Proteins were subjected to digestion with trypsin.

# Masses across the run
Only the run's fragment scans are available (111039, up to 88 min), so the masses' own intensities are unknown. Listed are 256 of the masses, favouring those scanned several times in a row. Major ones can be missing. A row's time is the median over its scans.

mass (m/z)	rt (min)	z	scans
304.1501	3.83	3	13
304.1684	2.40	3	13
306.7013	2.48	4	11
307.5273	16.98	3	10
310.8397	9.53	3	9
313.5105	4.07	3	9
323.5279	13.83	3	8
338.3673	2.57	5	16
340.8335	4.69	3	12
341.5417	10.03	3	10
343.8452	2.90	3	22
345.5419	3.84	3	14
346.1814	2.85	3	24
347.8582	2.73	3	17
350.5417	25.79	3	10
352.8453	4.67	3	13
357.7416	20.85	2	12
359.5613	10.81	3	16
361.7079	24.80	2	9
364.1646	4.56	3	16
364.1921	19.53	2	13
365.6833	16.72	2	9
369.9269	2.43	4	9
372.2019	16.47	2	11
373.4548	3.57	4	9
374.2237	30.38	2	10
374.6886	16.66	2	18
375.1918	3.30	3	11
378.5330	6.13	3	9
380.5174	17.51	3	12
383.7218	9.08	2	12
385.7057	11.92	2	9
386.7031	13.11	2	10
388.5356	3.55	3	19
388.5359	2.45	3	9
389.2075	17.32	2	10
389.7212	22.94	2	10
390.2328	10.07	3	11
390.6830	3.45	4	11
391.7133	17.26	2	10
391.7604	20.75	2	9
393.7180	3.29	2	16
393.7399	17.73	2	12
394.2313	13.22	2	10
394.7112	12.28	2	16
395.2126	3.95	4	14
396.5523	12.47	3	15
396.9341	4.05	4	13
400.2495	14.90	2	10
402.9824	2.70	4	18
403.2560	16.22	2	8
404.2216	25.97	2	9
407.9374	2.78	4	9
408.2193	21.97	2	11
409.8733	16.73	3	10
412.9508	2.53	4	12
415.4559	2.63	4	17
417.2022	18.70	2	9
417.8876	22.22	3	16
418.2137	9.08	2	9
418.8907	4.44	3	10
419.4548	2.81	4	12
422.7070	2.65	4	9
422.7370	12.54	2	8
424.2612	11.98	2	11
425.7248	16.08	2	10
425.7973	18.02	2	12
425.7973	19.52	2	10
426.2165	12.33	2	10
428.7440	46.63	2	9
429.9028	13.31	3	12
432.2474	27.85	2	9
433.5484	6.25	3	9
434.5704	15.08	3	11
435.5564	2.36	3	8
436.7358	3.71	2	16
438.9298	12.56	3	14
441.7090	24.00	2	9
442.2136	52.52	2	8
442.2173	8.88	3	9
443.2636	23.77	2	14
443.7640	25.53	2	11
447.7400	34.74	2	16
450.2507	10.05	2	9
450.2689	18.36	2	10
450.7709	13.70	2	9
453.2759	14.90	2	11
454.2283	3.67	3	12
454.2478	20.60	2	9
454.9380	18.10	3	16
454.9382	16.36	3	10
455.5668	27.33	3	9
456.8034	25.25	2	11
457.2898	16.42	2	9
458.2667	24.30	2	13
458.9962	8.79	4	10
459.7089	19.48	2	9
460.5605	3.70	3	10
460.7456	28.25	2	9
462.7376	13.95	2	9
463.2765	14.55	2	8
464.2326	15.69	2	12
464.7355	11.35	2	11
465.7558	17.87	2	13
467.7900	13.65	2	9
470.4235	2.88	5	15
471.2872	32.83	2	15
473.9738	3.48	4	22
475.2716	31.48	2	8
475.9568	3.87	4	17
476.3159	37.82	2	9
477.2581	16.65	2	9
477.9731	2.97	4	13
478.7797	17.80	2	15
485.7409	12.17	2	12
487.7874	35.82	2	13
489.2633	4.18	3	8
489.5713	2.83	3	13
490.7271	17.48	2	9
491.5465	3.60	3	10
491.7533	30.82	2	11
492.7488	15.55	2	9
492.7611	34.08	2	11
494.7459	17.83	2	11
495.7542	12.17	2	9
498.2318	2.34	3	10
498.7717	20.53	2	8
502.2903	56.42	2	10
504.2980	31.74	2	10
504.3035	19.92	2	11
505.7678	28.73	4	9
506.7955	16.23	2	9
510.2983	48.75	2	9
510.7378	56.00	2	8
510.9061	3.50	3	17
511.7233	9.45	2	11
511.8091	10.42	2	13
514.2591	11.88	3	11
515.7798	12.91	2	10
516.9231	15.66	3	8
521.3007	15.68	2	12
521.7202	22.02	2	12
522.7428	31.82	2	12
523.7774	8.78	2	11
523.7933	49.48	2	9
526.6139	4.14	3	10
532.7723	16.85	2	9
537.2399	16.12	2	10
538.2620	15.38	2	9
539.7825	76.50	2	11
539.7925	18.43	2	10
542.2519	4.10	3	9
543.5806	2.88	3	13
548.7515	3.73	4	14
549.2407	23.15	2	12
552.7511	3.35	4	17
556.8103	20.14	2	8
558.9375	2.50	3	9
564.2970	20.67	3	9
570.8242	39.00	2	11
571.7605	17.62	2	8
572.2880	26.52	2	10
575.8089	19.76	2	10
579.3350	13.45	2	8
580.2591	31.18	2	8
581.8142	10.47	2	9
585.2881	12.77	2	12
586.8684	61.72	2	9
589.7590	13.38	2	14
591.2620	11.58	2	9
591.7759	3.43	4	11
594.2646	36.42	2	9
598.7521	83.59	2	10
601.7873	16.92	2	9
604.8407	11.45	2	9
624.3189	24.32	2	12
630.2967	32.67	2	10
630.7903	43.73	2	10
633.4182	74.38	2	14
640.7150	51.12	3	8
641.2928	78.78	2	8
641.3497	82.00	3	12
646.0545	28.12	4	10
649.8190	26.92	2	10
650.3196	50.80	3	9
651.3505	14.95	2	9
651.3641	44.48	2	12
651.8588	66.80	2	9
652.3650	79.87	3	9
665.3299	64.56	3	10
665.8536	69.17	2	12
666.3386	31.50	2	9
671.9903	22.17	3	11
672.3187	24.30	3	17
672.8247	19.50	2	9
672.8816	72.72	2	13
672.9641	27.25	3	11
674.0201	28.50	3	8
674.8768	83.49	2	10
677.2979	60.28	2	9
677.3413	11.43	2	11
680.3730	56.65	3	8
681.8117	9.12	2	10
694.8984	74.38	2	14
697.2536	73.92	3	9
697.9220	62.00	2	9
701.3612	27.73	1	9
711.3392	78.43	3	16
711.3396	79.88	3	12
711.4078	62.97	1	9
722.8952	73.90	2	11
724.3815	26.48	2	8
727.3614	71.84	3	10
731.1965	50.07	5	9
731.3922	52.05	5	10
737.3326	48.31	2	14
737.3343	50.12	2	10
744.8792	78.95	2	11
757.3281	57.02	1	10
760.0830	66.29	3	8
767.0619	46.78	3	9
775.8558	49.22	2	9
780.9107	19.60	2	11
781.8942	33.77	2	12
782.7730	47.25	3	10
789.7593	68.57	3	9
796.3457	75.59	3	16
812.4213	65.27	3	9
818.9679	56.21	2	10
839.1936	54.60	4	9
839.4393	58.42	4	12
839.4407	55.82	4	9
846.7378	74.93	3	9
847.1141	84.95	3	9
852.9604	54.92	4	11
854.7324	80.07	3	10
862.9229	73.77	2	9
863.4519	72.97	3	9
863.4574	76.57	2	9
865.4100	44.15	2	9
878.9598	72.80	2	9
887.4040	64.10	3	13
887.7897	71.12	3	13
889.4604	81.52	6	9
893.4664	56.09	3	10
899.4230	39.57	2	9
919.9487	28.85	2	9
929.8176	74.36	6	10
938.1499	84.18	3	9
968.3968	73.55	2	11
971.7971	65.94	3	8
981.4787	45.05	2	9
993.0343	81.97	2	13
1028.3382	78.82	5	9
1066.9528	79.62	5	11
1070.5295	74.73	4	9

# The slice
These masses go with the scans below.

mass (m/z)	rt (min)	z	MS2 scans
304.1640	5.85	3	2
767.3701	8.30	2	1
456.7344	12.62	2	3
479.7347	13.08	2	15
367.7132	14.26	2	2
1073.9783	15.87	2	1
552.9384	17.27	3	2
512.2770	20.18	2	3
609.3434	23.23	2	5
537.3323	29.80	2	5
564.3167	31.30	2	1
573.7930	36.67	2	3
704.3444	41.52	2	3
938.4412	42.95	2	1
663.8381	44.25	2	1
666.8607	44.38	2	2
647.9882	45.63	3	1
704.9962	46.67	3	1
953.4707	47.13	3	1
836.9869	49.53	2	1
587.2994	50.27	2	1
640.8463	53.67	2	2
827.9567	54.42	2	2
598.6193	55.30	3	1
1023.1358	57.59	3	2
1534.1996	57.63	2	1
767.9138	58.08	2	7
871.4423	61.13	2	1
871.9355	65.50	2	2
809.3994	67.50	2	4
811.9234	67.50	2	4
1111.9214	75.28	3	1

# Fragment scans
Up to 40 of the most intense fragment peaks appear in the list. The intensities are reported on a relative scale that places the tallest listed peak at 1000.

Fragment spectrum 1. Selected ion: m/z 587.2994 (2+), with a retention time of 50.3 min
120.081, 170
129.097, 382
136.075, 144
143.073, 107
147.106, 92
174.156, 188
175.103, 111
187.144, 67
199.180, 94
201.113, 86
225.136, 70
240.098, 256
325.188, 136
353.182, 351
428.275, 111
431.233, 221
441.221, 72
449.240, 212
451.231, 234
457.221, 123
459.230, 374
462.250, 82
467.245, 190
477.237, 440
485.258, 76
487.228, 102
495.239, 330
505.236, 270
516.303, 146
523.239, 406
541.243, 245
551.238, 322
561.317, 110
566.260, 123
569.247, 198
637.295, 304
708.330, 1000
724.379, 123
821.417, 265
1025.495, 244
Fragment ions: 708.330 [y6], 353.182 [b3], 637.295 [y5], 821.417 [y7], 240.098 [b2], 451.231 [y3], 449.240 [b4-NH3], 120.081 [Imm-F], 325.188 [a3], 566.260 [y4]
Possible sequences:
* [Gln->pyro-Glu]-QQLIAADFER (near certain)

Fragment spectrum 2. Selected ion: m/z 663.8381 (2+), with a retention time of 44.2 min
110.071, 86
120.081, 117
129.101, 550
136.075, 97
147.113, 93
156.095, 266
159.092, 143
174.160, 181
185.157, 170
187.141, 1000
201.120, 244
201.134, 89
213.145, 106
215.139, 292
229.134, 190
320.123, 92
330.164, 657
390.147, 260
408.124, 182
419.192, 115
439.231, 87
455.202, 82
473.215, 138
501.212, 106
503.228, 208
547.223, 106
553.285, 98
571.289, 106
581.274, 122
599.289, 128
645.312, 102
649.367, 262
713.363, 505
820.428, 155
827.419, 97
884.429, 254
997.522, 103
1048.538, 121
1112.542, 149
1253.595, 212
Fragment ions: 187.141 [a2], 330.164 [b3], 713.363 [y6], 215.139 [b2], 649.367 [y6-CH4SO], 390.147 [y3], 884.429 [y8], 503.228 [y4], 820.428 [y8-CH4SO], 1112.542 [y10], 1048.538 [y10-CH4SO], 997.522 [y9], 827.419 [y7], 439.231 [y4-CH4SO], 110.071 [Imm-H]
Possible sequences:
* TLDIGNPILSM[Oxidation]H (near certain)

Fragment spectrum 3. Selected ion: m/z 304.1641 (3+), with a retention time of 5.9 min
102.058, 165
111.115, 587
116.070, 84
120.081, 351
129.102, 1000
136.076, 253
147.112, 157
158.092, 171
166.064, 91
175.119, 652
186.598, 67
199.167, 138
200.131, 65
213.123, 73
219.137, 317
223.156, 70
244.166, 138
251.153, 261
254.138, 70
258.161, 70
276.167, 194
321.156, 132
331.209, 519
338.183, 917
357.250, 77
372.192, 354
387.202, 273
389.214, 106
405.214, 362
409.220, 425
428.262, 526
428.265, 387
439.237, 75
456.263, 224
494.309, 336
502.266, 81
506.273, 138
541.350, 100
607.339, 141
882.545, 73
Fragment ions: 338.183 [y2], 175.119 [y1], 409.220 [y3], 405.214 [b3], 120.081 [Imm-F], 387.202 [b3-H2O], 136.076 [Imm-Y], 158.092 [y1-NH3], 506.273 [y4], 321.156 [y2-NH3], 502.266 [b4], 258.161 [b2-H2O]
Possible sequences:
* KFEPAYR (near certain)

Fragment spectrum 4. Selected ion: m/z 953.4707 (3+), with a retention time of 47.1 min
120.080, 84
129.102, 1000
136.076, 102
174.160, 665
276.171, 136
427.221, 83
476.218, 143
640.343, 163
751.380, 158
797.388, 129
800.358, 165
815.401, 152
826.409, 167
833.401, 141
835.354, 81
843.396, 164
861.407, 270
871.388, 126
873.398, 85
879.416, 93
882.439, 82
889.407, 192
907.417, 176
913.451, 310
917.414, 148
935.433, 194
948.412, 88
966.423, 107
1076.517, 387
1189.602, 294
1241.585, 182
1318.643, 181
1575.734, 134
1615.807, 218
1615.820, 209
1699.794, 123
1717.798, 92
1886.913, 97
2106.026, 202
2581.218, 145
Fragment ions: 129.102 [y1-H2O], 1076.517 [y9], 913.451 [y8], 1189.602 [y10], 1615.807 [y14], 2106.026 [y18], 1241.585 [b10], 1318.643 [y11], 826.409 [y7], 640.343 [y6], 751.380 [b6], 2581.218 [y22], 476.218 [int PTYN], 276.171 [b2], 136.076 [Imm-Y], 120.080 [Imm-F], 427.221 [int EPSL], 882.439 [b15-NH3(2+)]
Possible sequences:
* FKPTYNPYTEPSLEIYSWHEGLGK at M+2 (very likely)

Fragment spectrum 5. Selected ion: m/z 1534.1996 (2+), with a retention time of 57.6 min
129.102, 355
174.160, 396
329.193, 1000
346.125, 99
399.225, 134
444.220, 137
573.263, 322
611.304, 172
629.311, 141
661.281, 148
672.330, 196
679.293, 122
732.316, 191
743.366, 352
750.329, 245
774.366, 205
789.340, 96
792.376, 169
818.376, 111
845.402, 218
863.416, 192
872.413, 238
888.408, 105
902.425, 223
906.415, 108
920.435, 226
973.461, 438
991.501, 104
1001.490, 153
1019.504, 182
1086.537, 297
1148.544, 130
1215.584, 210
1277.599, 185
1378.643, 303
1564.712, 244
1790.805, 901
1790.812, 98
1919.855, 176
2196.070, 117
Fragment ions: 329.193 [y3], 1790.805 [y16], 973.461 [y9], 743.366 [y7], 573.263 [y5], 1378.643 [y12], 1086.537 [y10], 1564.712 [y14], 872.413 [y8], 920.435 [b9], 902.425 [b9-H2O], 845.402 [b8-H2O], 1215.584 [y11], 774.366 [b7-H2O], 672.330 [y6], 863.416 [b8], 1277.599 [b12], 1019.504 [b10], 1919.855 [y17], 611.304 [b6-H2O], 792.376 [b7], 1001.490 [b10-H2O], 629.311 [b6], 444.220 [y4], 399.225 [b4], 1148.544 [b11], 346.125 [int DET]
Possible sequences:
* LGLDETYAGVEEPEGEYELTEAVEDGPR (near certain)

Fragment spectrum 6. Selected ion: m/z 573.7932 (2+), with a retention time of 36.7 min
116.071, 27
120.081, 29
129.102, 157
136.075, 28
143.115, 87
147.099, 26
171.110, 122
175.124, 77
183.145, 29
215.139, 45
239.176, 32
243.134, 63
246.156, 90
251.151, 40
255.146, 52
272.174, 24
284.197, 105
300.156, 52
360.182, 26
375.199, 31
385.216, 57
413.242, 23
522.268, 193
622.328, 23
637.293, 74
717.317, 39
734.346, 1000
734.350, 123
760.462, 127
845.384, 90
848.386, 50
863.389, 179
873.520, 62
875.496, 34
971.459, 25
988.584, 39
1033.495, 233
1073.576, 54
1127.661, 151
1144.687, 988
Fragment ions: 734.346 [y6], 1033.495 [y9], 522.268 [y4], 863.389 [y7], 171.110 [b2], 284.197 [b3], 246.156 [y2], 845.384 [y7-H2O], 637.293 [y5], 243.134 [int LE], 300.156 [int GLE], 215.139 [int LE-CO], 717.317 [y6-NH3], 375.199 [y3], 120.081 [Imm-F], 413.242 [b4]
Possible sequences:
* LGLEPDFEAR (near certain)

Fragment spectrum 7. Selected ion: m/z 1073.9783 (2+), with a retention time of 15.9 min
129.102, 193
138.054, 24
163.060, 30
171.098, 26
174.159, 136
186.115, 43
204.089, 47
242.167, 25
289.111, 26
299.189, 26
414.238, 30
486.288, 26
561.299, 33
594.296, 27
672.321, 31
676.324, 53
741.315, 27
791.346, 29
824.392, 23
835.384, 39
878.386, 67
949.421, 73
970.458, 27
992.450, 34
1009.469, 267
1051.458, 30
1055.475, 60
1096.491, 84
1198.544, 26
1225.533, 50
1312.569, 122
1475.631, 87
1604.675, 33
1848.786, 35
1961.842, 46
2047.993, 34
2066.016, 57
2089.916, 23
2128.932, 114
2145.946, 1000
Fragment ions: 1312.569 [y11], 1475.631 [y12], 1096.491 [y9], 949.421 [y8], 878.386 [y7], 676.324 [y5], 1225.533 [y10], 1961.842 [y16], 835.384 [b7], 1604.675 [y13], 561.299 [y4], 672.321 [b6], 1051.458 [b9], 414.238 [b4], 2089.916 [y17]
Possible sequences:
* GKLDEEYSEFASDDEKER (near certain)

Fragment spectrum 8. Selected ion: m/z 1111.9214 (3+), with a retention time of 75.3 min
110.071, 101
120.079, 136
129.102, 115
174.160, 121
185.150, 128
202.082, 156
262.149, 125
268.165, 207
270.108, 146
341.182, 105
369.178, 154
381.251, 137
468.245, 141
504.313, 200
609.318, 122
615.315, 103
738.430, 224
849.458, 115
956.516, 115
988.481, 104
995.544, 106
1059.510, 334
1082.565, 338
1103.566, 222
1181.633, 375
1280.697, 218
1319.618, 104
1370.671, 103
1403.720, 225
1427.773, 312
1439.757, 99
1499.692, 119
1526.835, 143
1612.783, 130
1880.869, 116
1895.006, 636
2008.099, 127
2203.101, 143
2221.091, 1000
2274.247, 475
Fragment ions: 1895.006 [y17], 1181.633 [y10], 1082.565 [y9], 1059.510 [b10], 1427.773 [y12], 738.430 [y6], 1280.697 [y11], 268.165 [int PGI], 504.313 [y4], 369.178 [int PGDV], 270.108 [int PGD], 1526.835 [y13], 468.245 [int PGDVV], 381.251 [int PGII], 120.079 [Imm-F], 2008.099 [y18], 129.102 [y1-H2O], 849.458 [y7-NH3], 995.544 [y8], 988.481 [b9], 615.315 [int PGDVVF], 110.071 [Imm-H], 1439.757 [b14]
Possible sequences:
* IVFQGEADQAPGIIPGDVVFVVSEQPHPLFK (very likely)

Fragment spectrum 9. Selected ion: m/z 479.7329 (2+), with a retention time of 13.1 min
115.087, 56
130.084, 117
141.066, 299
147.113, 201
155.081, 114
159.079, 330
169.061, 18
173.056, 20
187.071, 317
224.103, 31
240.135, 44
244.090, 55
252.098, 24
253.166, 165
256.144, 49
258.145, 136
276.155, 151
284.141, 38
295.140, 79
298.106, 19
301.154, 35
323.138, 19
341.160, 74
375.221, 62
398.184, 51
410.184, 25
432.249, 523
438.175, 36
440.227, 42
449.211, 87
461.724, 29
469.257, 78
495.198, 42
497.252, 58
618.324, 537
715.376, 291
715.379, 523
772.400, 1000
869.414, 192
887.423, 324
Fragment ions: 772.400 [y7], 618.324 [y5], 432.249 [y4], 159.079 [a2], 887.423 [y8], 187.071 [b2], 715.376 [y6], 147.113 [y1], 869.414 [y8-H2O], 276.155 [y2], 258.145 [y2-H2O], 130.084 [y1-NH3], 155.081 [int GP], 341.160 [int GPW], 375.221 [y3], 244.090 [b3], 398.184 [int GPWG], 256.144 [int PW-CO], 440.227 [int PWGV], 284.141 [int PW], 301.154 [y5-NH3(2+)], 173.056 [int DG], 323.138 [b4-H2O], 169.061 [b2-H2O]
Possible sequences:
* ADGPWGVEK (near certain)

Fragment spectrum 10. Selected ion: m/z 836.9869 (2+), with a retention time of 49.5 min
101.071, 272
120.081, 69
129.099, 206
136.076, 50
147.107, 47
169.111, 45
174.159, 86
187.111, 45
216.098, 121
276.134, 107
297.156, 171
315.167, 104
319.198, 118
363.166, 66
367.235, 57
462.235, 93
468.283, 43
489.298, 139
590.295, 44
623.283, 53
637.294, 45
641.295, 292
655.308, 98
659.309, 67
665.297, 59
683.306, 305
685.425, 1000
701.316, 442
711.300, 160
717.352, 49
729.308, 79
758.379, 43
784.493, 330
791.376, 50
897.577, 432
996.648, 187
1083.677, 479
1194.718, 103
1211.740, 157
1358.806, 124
Fragment ions: 685.425 [y7], 1083.677 [y11], 897.577 [y9], 784.493 [y8], 101.071 [Imm-Q], 996.648 [y10], 297.156 [b3-H2O], 1211.740 [y12], 489.298 [y5], 1358.806 [y13], 216.098 [int SQ], 319.198 [y3], 276.134 [int QF], 315.167 [b3], 1194.718 [y12-NH3], 462.235 [b4], 120.081 [Imm-F], 659.309 [b6-H2O], 363.166 [int SQF], 367.235 [int PVGI], 590.295 [b5], 468.283 [int PVGIT], 758.379 [b7-H2O]
Possible sequences:
* VSQFQSVIVPVGITAK (near certain)

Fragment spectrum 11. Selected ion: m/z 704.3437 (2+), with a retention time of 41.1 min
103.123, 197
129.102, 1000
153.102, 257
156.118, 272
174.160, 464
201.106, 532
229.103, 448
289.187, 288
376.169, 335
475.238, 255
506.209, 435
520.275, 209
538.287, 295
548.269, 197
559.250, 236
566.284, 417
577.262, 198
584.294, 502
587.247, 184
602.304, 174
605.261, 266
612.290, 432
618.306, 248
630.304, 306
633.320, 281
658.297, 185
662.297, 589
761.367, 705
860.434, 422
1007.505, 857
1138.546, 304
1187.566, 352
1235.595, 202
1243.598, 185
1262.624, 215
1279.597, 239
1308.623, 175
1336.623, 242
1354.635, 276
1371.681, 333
Fragment ions: 129.102 [y1-H2O], 1007.505 [y9], 761.367 [y7], 662.297 [y6], 506.209 [y4], 860.434 [y8], 376.169 [int PMF], 1138.546 [y10], 475.238 [int PMFV], 618.306 [y11(2+)], 1235.595 [y11]
Possible sequences:
* TAPMFVVGVN[Deamidated]EDK (very likely)

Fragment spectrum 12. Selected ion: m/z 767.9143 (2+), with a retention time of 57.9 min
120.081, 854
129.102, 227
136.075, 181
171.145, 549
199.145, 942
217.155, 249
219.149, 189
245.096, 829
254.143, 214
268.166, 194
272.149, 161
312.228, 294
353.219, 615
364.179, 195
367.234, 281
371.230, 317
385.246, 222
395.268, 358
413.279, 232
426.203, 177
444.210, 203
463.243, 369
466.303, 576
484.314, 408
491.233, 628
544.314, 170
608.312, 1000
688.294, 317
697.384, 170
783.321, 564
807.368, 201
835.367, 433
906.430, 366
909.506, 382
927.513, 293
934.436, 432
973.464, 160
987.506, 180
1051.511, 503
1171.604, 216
Fragment ions: 608.312 [y5], 199.145 [b2], 120.081 [Imm-F], 245.096 [int PM[Oxidation]], 491.233 [int PM[Oxidation]FV], 466.303 [b5-H2O], 1051.511 [y10], 484.314 [b5], 909.506 [b10-H2O], 395.268 [b4-H2O], 312.228 [b3], 927.513 [b10], 217.155 [y2], 413.279 [b4], 385.246 [int VITA], 1171.604 [b12], 444.210 [int PSSTA], 544.314 [y5-CH4SO]
Possible sequences:
* VVITAPSSTAPM[Oxidation]FVV (likely)
* VVITAPSSTAP[Oxidation]MFVV (long shot)

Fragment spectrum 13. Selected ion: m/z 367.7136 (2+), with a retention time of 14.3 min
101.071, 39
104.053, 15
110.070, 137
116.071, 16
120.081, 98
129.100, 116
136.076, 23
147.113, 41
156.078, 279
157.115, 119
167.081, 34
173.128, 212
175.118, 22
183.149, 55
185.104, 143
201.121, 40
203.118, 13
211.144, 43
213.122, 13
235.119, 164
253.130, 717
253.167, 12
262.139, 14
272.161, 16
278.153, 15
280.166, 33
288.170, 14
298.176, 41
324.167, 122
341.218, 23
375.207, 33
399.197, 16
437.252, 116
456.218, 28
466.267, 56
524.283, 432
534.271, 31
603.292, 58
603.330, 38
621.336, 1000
Fragment ions: 621.336 [y6], 253.130 [y2], 524.283 [y5], 156.078 [y1], 235.119 [y2-H2O], 110.070 [Imm-H], 324.167 [y3], 437.252 [y4], 466.267 [int PSLAP], 183.149 [a2], 211.144 [b2], 298.176 [b3], 603.330 [y6-H2O], 280.166 [b3-H2O], 272.161 [int SLA]
Possible sequences:
* IPSLAPH (near certain)

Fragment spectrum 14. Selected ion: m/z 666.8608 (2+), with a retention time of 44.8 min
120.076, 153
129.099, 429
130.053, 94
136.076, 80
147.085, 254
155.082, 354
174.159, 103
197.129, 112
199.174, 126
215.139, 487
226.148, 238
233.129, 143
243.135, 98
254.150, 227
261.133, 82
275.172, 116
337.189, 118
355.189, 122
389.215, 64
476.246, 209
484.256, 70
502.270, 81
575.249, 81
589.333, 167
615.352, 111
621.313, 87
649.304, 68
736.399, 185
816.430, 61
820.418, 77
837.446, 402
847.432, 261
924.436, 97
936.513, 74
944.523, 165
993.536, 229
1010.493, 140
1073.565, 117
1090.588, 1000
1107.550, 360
Fragment ions: 1090.588 [y10], 215.139 [a2], 837.446 [y7], 155.082 [int PG], 993.536 [y9], 254.150 [int PGV], 476.246 [y4], 736.399 [y6], 589.333 [y5], 1073.565 [y10-NH3], 275.172 [y2], 615.352 [int PGVTFL], 243.135 [b2], 502.270 [int PGVTF], 820.418 [y7-NH3], 936.513 [y8], 389.215 [y3]
Possible sequences:
* ELPGVTFLSNKQ (near certain)

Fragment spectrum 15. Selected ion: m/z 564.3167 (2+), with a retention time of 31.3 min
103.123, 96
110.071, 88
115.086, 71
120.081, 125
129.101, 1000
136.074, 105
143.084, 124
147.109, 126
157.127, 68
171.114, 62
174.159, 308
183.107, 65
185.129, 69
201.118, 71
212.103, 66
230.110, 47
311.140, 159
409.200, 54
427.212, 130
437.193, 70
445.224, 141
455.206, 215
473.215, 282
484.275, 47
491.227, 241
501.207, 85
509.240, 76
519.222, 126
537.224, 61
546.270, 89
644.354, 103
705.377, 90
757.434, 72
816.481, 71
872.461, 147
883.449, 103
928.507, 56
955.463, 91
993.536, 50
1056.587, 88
Fragment ions: 129.101 [y1-H2O], 872.461 [y7], 120.081 [Imm-F], 143.084 [b2], 644.354 [y5], 1056.587 [y9], 110.071 [Imm-H], 757.434 [y6], 115.086 [a2], 484.275 [b5]
Possible sequences:
* AAIDIFVNHK (very likely)

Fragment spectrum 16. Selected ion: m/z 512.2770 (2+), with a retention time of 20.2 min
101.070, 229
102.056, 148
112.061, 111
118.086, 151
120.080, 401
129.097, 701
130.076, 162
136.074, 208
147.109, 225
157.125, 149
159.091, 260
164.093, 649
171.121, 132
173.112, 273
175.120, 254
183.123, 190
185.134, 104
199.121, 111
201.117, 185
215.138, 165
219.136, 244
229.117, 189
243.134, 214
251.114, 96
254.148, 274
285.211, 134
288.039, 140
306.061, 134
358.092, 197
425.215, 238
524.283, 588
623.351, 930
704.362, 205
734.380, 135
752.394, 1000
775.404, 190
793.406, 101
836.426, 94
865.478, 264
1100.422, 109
Fragment ions: 752.394 [y6], 623.351 [y5], 524.283 [y4], 254.148 [b3-H2O], 865.478 [y7], 175.120 [y1], 425.215 [y3], 136.074 [Imm-Y], 102.056 [Imm-E], 734.380 [y6-H2O]
Possible sequences:
* ASLEVVSYR (near certain)

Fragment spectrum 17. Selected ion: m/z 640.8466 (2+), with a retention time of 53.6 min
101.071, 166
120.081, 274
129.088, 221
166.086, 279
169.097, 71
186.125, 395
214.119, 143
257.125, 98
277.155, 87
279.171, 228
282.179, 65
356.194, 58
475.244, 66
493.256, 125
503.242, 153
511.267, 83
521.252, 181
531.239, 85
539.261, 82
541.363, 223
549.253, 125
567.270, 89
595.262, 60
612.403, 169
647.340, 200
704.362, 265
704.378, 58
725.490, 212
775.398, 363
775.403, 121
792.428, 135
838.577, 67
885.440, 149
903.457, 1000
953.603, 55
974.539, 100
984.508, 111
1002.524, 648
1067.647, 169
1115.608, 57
Fragment ions: 903.457 [b8], 1002.524 [b9], 775.398 [b7], 166.086 [y1], 120.081 [Imm-F], 704.362 [b6], 279.171 [y2], 647.340 [b5], 101.071 [Imm-Q], 885.440 [b8-H2O], 493.256 [b9-NH3(2+)], 984.508 [b9-H2O], 257.125 [int GAQ], 356.194 [int GAQV], 1115.608 [b10]
Possible sequences:
* KFEEIGAQVLF (near certain)

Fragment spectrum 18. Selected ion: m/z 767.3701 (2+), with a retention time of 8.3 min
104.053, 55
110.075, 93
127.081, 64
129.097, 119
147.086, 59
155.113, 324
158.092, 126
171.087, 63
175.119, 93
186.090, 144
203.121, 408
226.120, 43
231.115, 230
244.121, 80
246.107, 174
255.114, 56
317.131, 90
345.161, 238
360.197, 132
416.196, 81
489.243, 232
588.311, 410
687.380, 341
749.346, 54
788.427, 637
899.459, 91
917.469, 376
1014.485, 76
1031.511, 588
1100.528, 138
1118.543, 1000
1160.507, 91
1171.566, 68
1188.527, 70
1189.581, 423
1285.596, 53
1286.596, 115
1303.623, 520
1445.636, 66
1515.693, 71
Fragment ions: 1118.543 [y10], 788.427 [y7], 1031.511 [y9], 1303.623 [y12], 1189.581 [y11], 588.311 [y5], 203.121 [a2], 917.469 [y8], 687.380 [y6], 345.161 [b3], 489.243 [y4], 231.115 [b2], 1100.528 [y10-H2O], 360.197 [y3], 158.092 [y1-NH3], 1286.596 [y12-NH3], 175.119 [y1], 899.459 [y8-H2O], 416.196 [b4], 1014.485 [y9-NH3], 1171.566 [y11-H2O], 104.053 [Imm-M]
Possible sequences:
* VMNASNETVVENAR (near certain)

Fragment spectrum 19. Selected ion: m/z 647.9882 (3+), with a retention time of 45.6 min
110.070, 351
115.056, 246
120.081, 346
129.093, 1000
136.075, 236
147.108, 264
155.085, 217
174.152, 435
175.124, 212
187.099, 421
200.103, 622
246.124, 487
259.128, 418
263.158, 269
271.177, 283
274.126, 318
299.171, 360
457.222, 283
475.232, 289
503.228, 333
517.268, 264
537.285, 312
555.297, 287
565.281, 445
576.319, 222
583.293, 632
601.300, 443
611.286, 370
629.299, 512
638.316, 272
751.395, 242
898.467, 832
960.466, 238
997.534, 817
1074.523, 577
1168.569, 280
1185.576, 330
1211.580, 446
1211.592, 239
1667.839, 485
Fragment ions: 1074.523 [y10], 246.124 [a2], 1667.839 [y15], 1211.580 [y11], 110.070 [Imm-H], 271.177 [y2-NH3], 960.466 [y9]
Possible sequences:
* SWTELLHNSGDNADLIR at M+1 (likely)

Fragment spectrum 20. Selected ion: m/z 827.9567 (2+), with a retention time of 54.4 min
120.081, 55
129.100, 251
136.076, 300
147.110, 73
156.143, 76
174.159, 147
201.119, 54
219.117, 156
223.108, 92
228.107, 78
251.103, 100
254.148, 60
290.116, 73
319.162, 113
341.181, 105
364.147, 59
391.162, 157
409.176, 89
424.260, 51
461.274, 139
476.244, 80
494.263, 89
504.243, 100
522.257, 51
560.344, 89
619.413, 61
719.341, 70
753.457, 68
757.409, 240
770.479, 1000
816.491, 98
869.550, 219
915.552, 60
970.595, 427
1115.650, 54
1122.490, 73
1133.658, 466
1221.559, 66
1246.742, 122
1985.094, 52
Fragment ions: 770.479 [y7], 1133.658 [y10], 970.595 [y9], 136.076 [Imm-Y], 869.550 [y8], 391.162 [b4-H2O], 461.274 [y4], 1246.742 [y11], 251.103 [b2], 504.243 [b5-H2O], 223.108 [a2], 494.263 [a5], 409.176 [b4], 560.344 [y5], 290.116 [b3-H2O], 753.457 [y7-NH3], 1115.650 [y10-H2O], 522.257 [b5], 424.260 [int PLVN]
Possible sequences:
* YSGTLYTVPLVNSLK (near certain)

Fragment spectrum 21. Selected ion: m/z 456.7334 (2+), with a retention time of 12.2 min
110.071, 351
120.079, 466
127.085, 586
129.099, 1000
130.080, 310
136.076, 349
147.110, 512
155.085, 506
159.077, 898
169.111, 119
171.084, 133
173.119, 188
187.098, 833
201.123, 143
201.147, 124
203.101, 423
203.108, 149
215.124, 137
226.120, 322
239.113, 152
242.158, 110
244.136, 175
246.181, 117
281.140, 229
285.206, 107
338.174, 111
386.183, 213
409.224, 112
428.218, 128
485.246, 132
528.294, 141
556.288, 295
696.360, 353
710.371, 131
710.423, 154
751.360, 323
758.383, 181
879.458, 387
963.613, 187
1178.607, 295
Fragment ions: 127.085 [a2], 120.079 [Imm-F], 203.101 [y2], 110.071 [Imm-H], 226.120 [b3], 386.183 [int THF], 758.383 [y7], 710.371 [b7], 428.218 [y8(2+)]
Possible sequences:
* GPAVTHFPS (likely)

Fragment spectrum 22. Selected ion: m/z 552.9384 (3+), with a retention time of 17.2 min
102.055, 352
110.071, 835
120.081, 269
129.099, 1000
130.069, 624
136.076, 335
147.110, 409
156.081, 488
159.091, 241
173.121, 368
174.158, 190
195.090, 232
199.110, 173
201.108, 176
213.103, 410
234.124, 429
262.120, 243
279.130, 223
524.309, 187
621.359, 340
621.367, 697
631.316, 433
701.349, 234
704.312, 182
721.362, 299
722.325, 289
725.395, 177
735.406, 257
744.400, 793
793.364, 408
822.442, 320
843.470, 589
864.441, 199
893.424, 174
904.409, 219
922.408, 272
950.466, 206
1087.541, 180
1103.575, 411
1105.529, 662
Fragment ions: 110.071 [Imm-H], 793.364 [b7], 102.055 [Imm-E], 621.359 [y5], 136.076 [Imm-Y], 722.325 [b6], 922.408 [b8], 735.406 [y6], 159.091 [Imm-W], 904.409 [b8-H2O], 864.441 [y7], 524.309 [y4], 704.312 [b6-H2O]
Possible sequences:
* APEHWTAENPTLYK (very likely)

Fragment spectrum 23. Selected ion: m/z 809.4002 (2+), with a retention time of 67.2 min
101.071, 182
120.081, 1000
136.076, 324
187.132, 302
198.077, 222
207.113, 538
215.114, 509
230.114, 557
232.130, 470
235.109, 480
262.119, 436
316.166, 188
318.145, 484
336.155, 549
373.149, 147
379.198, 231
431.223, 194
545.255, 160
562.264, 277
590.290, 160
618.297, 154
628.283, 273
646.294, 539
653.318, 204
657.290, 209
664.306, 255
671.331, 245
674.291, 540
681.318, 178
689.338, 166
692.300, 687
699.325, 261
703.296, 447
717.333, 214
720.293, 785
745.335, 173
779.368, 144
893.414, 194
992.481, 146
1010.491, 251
Fragment ions: 120.081 [Imm-F], 336.155 [b3], 207.113 [a2], 318.145 [b3-H2O], 235.109 [b2], 232.130 [y2], 136.076 [Imm-Y], 1010.491 [b9], 379.198 [y3], 893.414 [b8-H2O], 101.071 [Imm-Q], 590.290 [y5-H2O], 992.481 [b9-H2O], 779.368 [b7-H2O]
Possible sequences:
* AYTINSFNVTQFNV (very likely)

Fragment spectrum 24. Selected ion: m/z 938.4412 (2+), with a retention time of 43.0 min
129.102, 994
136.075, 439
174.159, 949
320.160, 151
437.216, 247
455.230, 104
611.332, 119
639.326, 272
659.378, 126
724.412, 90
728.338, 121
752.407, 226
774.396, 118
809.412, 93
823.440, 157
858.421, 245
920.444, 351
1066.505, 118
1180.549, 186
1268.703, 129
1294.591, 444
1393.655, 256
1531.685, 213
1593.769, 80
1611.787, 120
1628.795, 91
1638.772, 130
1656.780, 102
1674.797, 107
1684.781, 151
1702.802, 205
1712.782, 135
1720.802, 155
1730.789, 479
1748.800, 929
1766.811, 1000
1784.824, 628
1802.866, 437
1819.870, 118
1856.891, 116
Fragment ions: 129.102 [a2], 1294.591 [y10], 136.075 [Imm-Y], 920.444 [y7-NH3], 1393.655 [y11], 1180.549 [y9], 320.160 [b3], 659.378 [y5], 1066.505 [y8], 774.396 [y6]
Possible sequences:
* VGYYVNNEYDLEELR (near certain)

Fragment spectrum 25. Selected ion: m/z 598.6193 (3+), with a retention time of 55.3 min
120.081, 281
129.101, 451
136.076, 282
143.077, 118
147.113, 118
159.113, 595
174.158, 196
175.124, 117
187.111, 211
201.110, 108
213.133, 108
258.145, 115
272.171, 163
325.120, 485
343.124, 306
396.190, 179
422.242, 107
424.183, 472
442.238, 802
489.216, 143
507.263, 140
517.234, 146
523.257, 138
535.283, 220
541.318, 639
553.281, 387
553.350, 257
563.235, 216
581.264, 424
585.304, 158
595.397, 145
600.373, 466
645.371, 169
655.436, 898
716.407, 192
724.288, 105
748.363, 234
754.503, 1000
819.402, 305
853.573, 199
Fragment ions: 159.113 [a2], 129.101 [y1-H2O], 819.402 [y6], 136.076 [Imm-Y], 120.081 [Imm-F], 748.363 [y5], 187.111 [b2], 585.304 [y4], 147.113 [y1], 258.145 [b3], 422.242 [y3]
Possible sequences:
* SVAAEDMGTIAYYFQK (very likely)

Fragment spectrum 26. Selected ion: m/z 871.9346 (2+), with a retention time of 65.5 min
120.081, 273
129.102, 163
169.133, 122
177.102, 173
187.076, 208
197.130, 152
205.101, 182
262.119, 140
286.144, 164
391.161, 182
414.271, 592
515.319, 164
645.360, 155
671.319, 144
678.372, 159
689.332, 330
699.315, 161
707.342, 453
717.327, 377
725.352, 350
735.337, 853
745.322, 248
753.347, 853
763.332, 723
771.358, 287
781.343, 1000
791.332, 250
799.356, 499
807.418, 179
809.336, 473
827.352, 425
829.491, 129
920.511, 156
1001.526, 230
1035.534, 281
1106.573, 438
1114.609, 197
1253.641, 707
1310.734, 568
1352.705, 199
Fragment ions: 1253.641 [y11], 414.271 [y4], 1106.573 [y10], 1035.534 [y9], 120.081 [Imm-F], 1352.705 [y12], 391.161 [b4], 807.418 [y7], 177.102 [a2], 515.319 [y5], 129.102 [y1-H2O], 920.511 [y8], 262.119 [b3]
Possible sequences:
* GFGEVFAN[Deamidated]IEYTPIGK (near certain)

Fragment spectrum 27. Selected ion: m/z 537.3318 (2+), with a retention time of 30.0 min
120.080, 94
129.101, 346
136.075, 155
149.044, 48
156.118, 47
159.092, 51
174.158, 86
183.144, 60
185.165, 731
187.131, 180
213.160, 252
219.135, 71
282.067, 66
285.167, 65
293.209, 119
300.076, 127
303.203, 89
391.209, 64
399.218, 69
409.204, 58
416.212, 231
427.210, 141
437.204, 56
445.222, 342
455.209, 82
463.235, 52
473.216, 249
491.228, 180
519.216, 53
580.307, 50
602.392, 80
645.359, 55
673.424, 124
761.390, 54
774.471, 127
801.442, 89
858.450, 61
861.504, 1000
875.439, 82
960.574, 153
Fragment ions: 861.504 [y9], 185.165 [a2], 129.101 [y1-H2O], 213.160 [b2], 960.574 [y10], 774.471 [y8], 673.424 [y7], 303.203 [y3], 602.392 [y6]
Possible sequences:
* IVSTASVLGVK (near certain)

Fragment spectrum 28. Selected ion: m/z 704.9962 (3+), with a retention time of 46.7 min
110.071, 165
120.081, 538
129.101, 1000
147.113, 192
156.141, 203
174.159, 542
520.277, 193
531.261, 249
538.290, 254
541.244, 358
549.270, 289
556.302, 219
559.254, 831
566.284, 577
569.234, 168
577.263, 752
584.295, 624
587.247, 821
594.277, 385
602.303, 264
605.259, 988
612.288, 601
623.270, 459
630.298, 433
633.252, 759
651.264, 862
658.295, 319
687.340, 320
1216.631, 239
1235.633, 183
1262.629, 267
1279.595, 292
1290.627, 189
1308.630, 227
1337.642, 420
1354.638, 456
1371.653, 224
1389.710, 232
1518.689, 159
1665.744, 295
Fragment ions: 129.101 [y1-H2O], 120.081 [Imm-F], 1665.744 [y14], 147.113 [y1], 110.071 [Imm-H], 1518.689 [y13]
Possible sequences:
* QGFLFVDGHDFTQEEVDK at M+2 (toss-up)

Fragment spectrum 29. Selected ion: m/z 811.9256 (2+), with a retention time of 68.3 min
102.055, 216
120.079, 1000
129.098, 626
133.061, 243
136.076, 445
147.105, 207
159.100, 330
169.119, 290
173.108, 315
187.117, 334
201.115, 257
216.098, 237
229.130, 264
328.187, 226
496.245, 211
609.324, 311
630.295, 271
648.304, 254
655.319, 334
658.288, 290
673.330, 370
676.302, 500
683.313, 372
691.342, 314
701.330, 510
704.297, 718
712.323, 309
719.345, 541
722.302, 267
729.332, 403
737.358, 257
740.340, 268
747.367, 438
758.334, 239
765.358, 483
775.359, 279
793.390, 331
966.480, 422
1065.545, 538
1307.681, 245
Fragment ions: no ion series assigned
Possible sequences: unassigned

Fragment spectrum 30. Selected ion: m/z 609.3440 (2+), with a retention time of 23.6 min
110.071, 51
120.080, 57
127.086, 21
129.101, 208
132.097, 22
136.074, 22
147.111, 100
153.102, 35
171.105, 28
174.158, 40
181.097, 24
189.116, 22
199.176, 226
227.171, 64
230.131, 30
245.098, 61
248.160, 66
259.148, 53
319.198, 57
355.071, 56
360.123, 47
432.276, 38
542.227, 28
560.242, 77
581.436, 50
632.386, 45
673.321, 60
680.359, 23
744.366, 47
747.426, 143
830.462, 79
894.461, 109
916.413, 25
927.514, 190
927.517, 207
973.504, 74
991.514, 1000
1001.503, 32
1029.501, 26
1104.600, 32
Fragment ions: 991.514 [y9], 129.101 [y1-H2O], 927.514 [y9-CH4SO], 747.426 [y7], 894.461 [y8], 147.111 [y1], 830.462 [y8-CH4SO], 560.242 [int PM[Oxidation]DTV], 973.504 [y9-H2O], 248.160 [y2], 245.098 [int PM[Oxidation]], 673.321 [int PM[Oxidation]DTVI], 319.198 [y3], 360.123 [int PM[Oxidation]D], 432.276 [y4], 1104.600 [y10]
Possible sequences:
* ILPM[Oxidation]DTVIATK (near certain)

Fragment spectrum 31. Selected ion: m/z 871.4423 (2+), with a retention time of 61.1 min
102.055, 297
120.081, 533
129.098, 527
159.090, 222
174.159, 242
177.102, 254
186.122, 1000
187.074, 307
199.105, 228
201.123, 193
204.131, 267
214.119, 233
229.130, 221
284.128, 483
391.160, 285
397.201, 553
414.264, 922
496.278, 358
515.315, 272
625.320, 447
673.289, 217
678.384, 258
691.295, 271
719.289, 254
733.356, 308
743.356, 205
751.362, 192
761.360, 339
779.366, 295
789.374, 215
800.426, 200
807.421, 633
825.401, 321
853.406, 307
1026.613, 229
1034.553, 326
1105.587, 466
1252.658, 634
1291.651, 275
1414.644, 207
Compared with scan 26, the neutral mass is about 0.98 Da lighter. Shared peaks include scan 26's b4, y4, y5 and y7. Shifted by that mass: scan 26's y9 to 1034.553, y10 to 1105.587, y11 to 1252.658.
Fragment ions: 186.122 [y2-H2O], 414.264 [y4], 1252.658 [y11], 807.421 [y7], 120.081 [Imm-F], 1105.587 [y10], 1034.553 [y9], 102.055 [Imm-E], 391.160 [b4], 515.315 [y5], 204.131 [y2], 678.384 [y6], 177.102 [a2]
Possible sequences:
* GFGEVFANIEYTPIGK (near certain)

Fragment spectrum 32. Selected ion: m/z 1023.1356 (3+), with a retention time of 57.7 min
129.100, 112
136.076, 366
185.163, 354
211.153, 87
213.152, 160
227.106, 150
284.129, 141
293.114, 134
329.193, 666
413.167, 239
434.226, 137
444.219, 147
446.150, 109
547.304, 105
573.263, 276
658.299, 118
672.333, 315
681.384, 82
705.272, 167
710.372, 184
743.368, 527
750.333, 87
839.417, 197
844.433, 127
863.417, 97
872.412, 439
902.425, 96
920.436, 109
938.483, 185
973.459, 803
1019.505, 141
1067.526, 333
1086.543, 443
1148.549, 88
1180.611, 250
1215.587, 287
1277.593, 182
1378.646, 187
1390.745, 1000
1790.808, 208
Same neutral mass as scan 5, at another charge and at about the same time. Recurring here: scan 5's y6, y7, y8, y9, y10, y11, y12 and y16.
Fragment ions: 973.459 [y9], 329.193 [y3], 743.368 [y7], 1086.543 [y10], 872.412 [y8], 136.076 [Imm-Y], 672.333 [y6], 1215.587 [y11], 573.263 [y5], 413.167 [int EPEG], 1790.808 [y16], 1378.646 [y12], 1277.593 [b12], 705.272 [int PEGEYE], 444.219 [y4], 1019.505 [b10], 293.114 [int EY], 920.436 [b9], 863.417 [b8], 902.425 [b9-H2O], 1148.549 [b11]
Possible sequences:
* LGLDETYAGVEEPEGEYELTEAVEDGPR (near certain)

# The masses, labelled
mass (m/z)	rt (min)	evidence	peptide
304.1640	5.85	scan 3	KFEPAYR
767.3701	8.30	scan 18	VMNASNETVVENAR
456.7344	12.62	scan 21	GPAVTHFPS (uncertain)
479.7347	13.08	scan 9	ADGPWGVEK
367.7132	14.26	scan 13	IPSLAPH
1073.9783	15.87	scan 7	GKLDEEYSEFASDDEKER
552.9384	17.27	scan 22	APEHWTAENPTLYK
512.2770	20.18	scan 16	ASLEVVSYR
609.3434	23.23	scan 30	ILPM[Oxidation]DTVIATK
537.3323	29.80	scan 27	IVSTASVLGVK
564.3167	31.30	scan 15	AAIDIFVNHK
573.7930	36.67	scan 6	LGLEPDFEAR
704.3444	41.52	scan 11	TAPMFVVGVN[Deamidated]EDK
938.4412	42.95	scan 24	VGYYVNNEYDLEELR
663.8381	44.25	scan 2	TLDIGNPILSM[Oxidation]H
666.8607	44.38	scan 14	ELPGVTFLSNKQ
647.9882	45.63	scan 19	SWTELLHNSGDNADLIR at M+1 (uncertain)
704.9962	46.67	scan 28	QGFLFVDGHDFTQEEVDK at M+2 (uncertain)
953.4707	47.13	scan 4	FKPTYNPYTEPSLEIYSWHEGLGK at M+2
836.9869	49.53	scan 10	VSQFQSVIVPVGITAK
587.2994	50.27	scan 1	[Gln->pyro-Glu]-QQLIAADFER
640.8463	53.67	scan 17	KFEEIGAQVLF
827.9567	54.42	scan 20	YSGTLYTVPLVNSLK
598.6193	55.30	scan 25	SVAAEDMGTIAYYFQK
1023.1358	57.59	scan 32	LGLDETYAGVEEPEGEYELTEAVEDGPR
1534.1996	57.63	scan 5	LGLDETYAGVEEPEGEYELTEAVEDGPR
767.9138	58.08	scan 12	VVITAPSSTAPM[Oxidation]FVV (site uncertain)
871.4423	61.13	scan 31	GFGEVFANIEYTPIGK
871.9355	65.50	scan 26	GFGEVFAN[Deamidated]IEYTPIGK
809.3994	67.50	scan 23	AYTINSFNVTQFNV
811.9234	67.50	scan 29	no label
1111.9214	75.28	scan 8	IVFQGEADQAPGIIPGDVVFVVSEQPHPLFK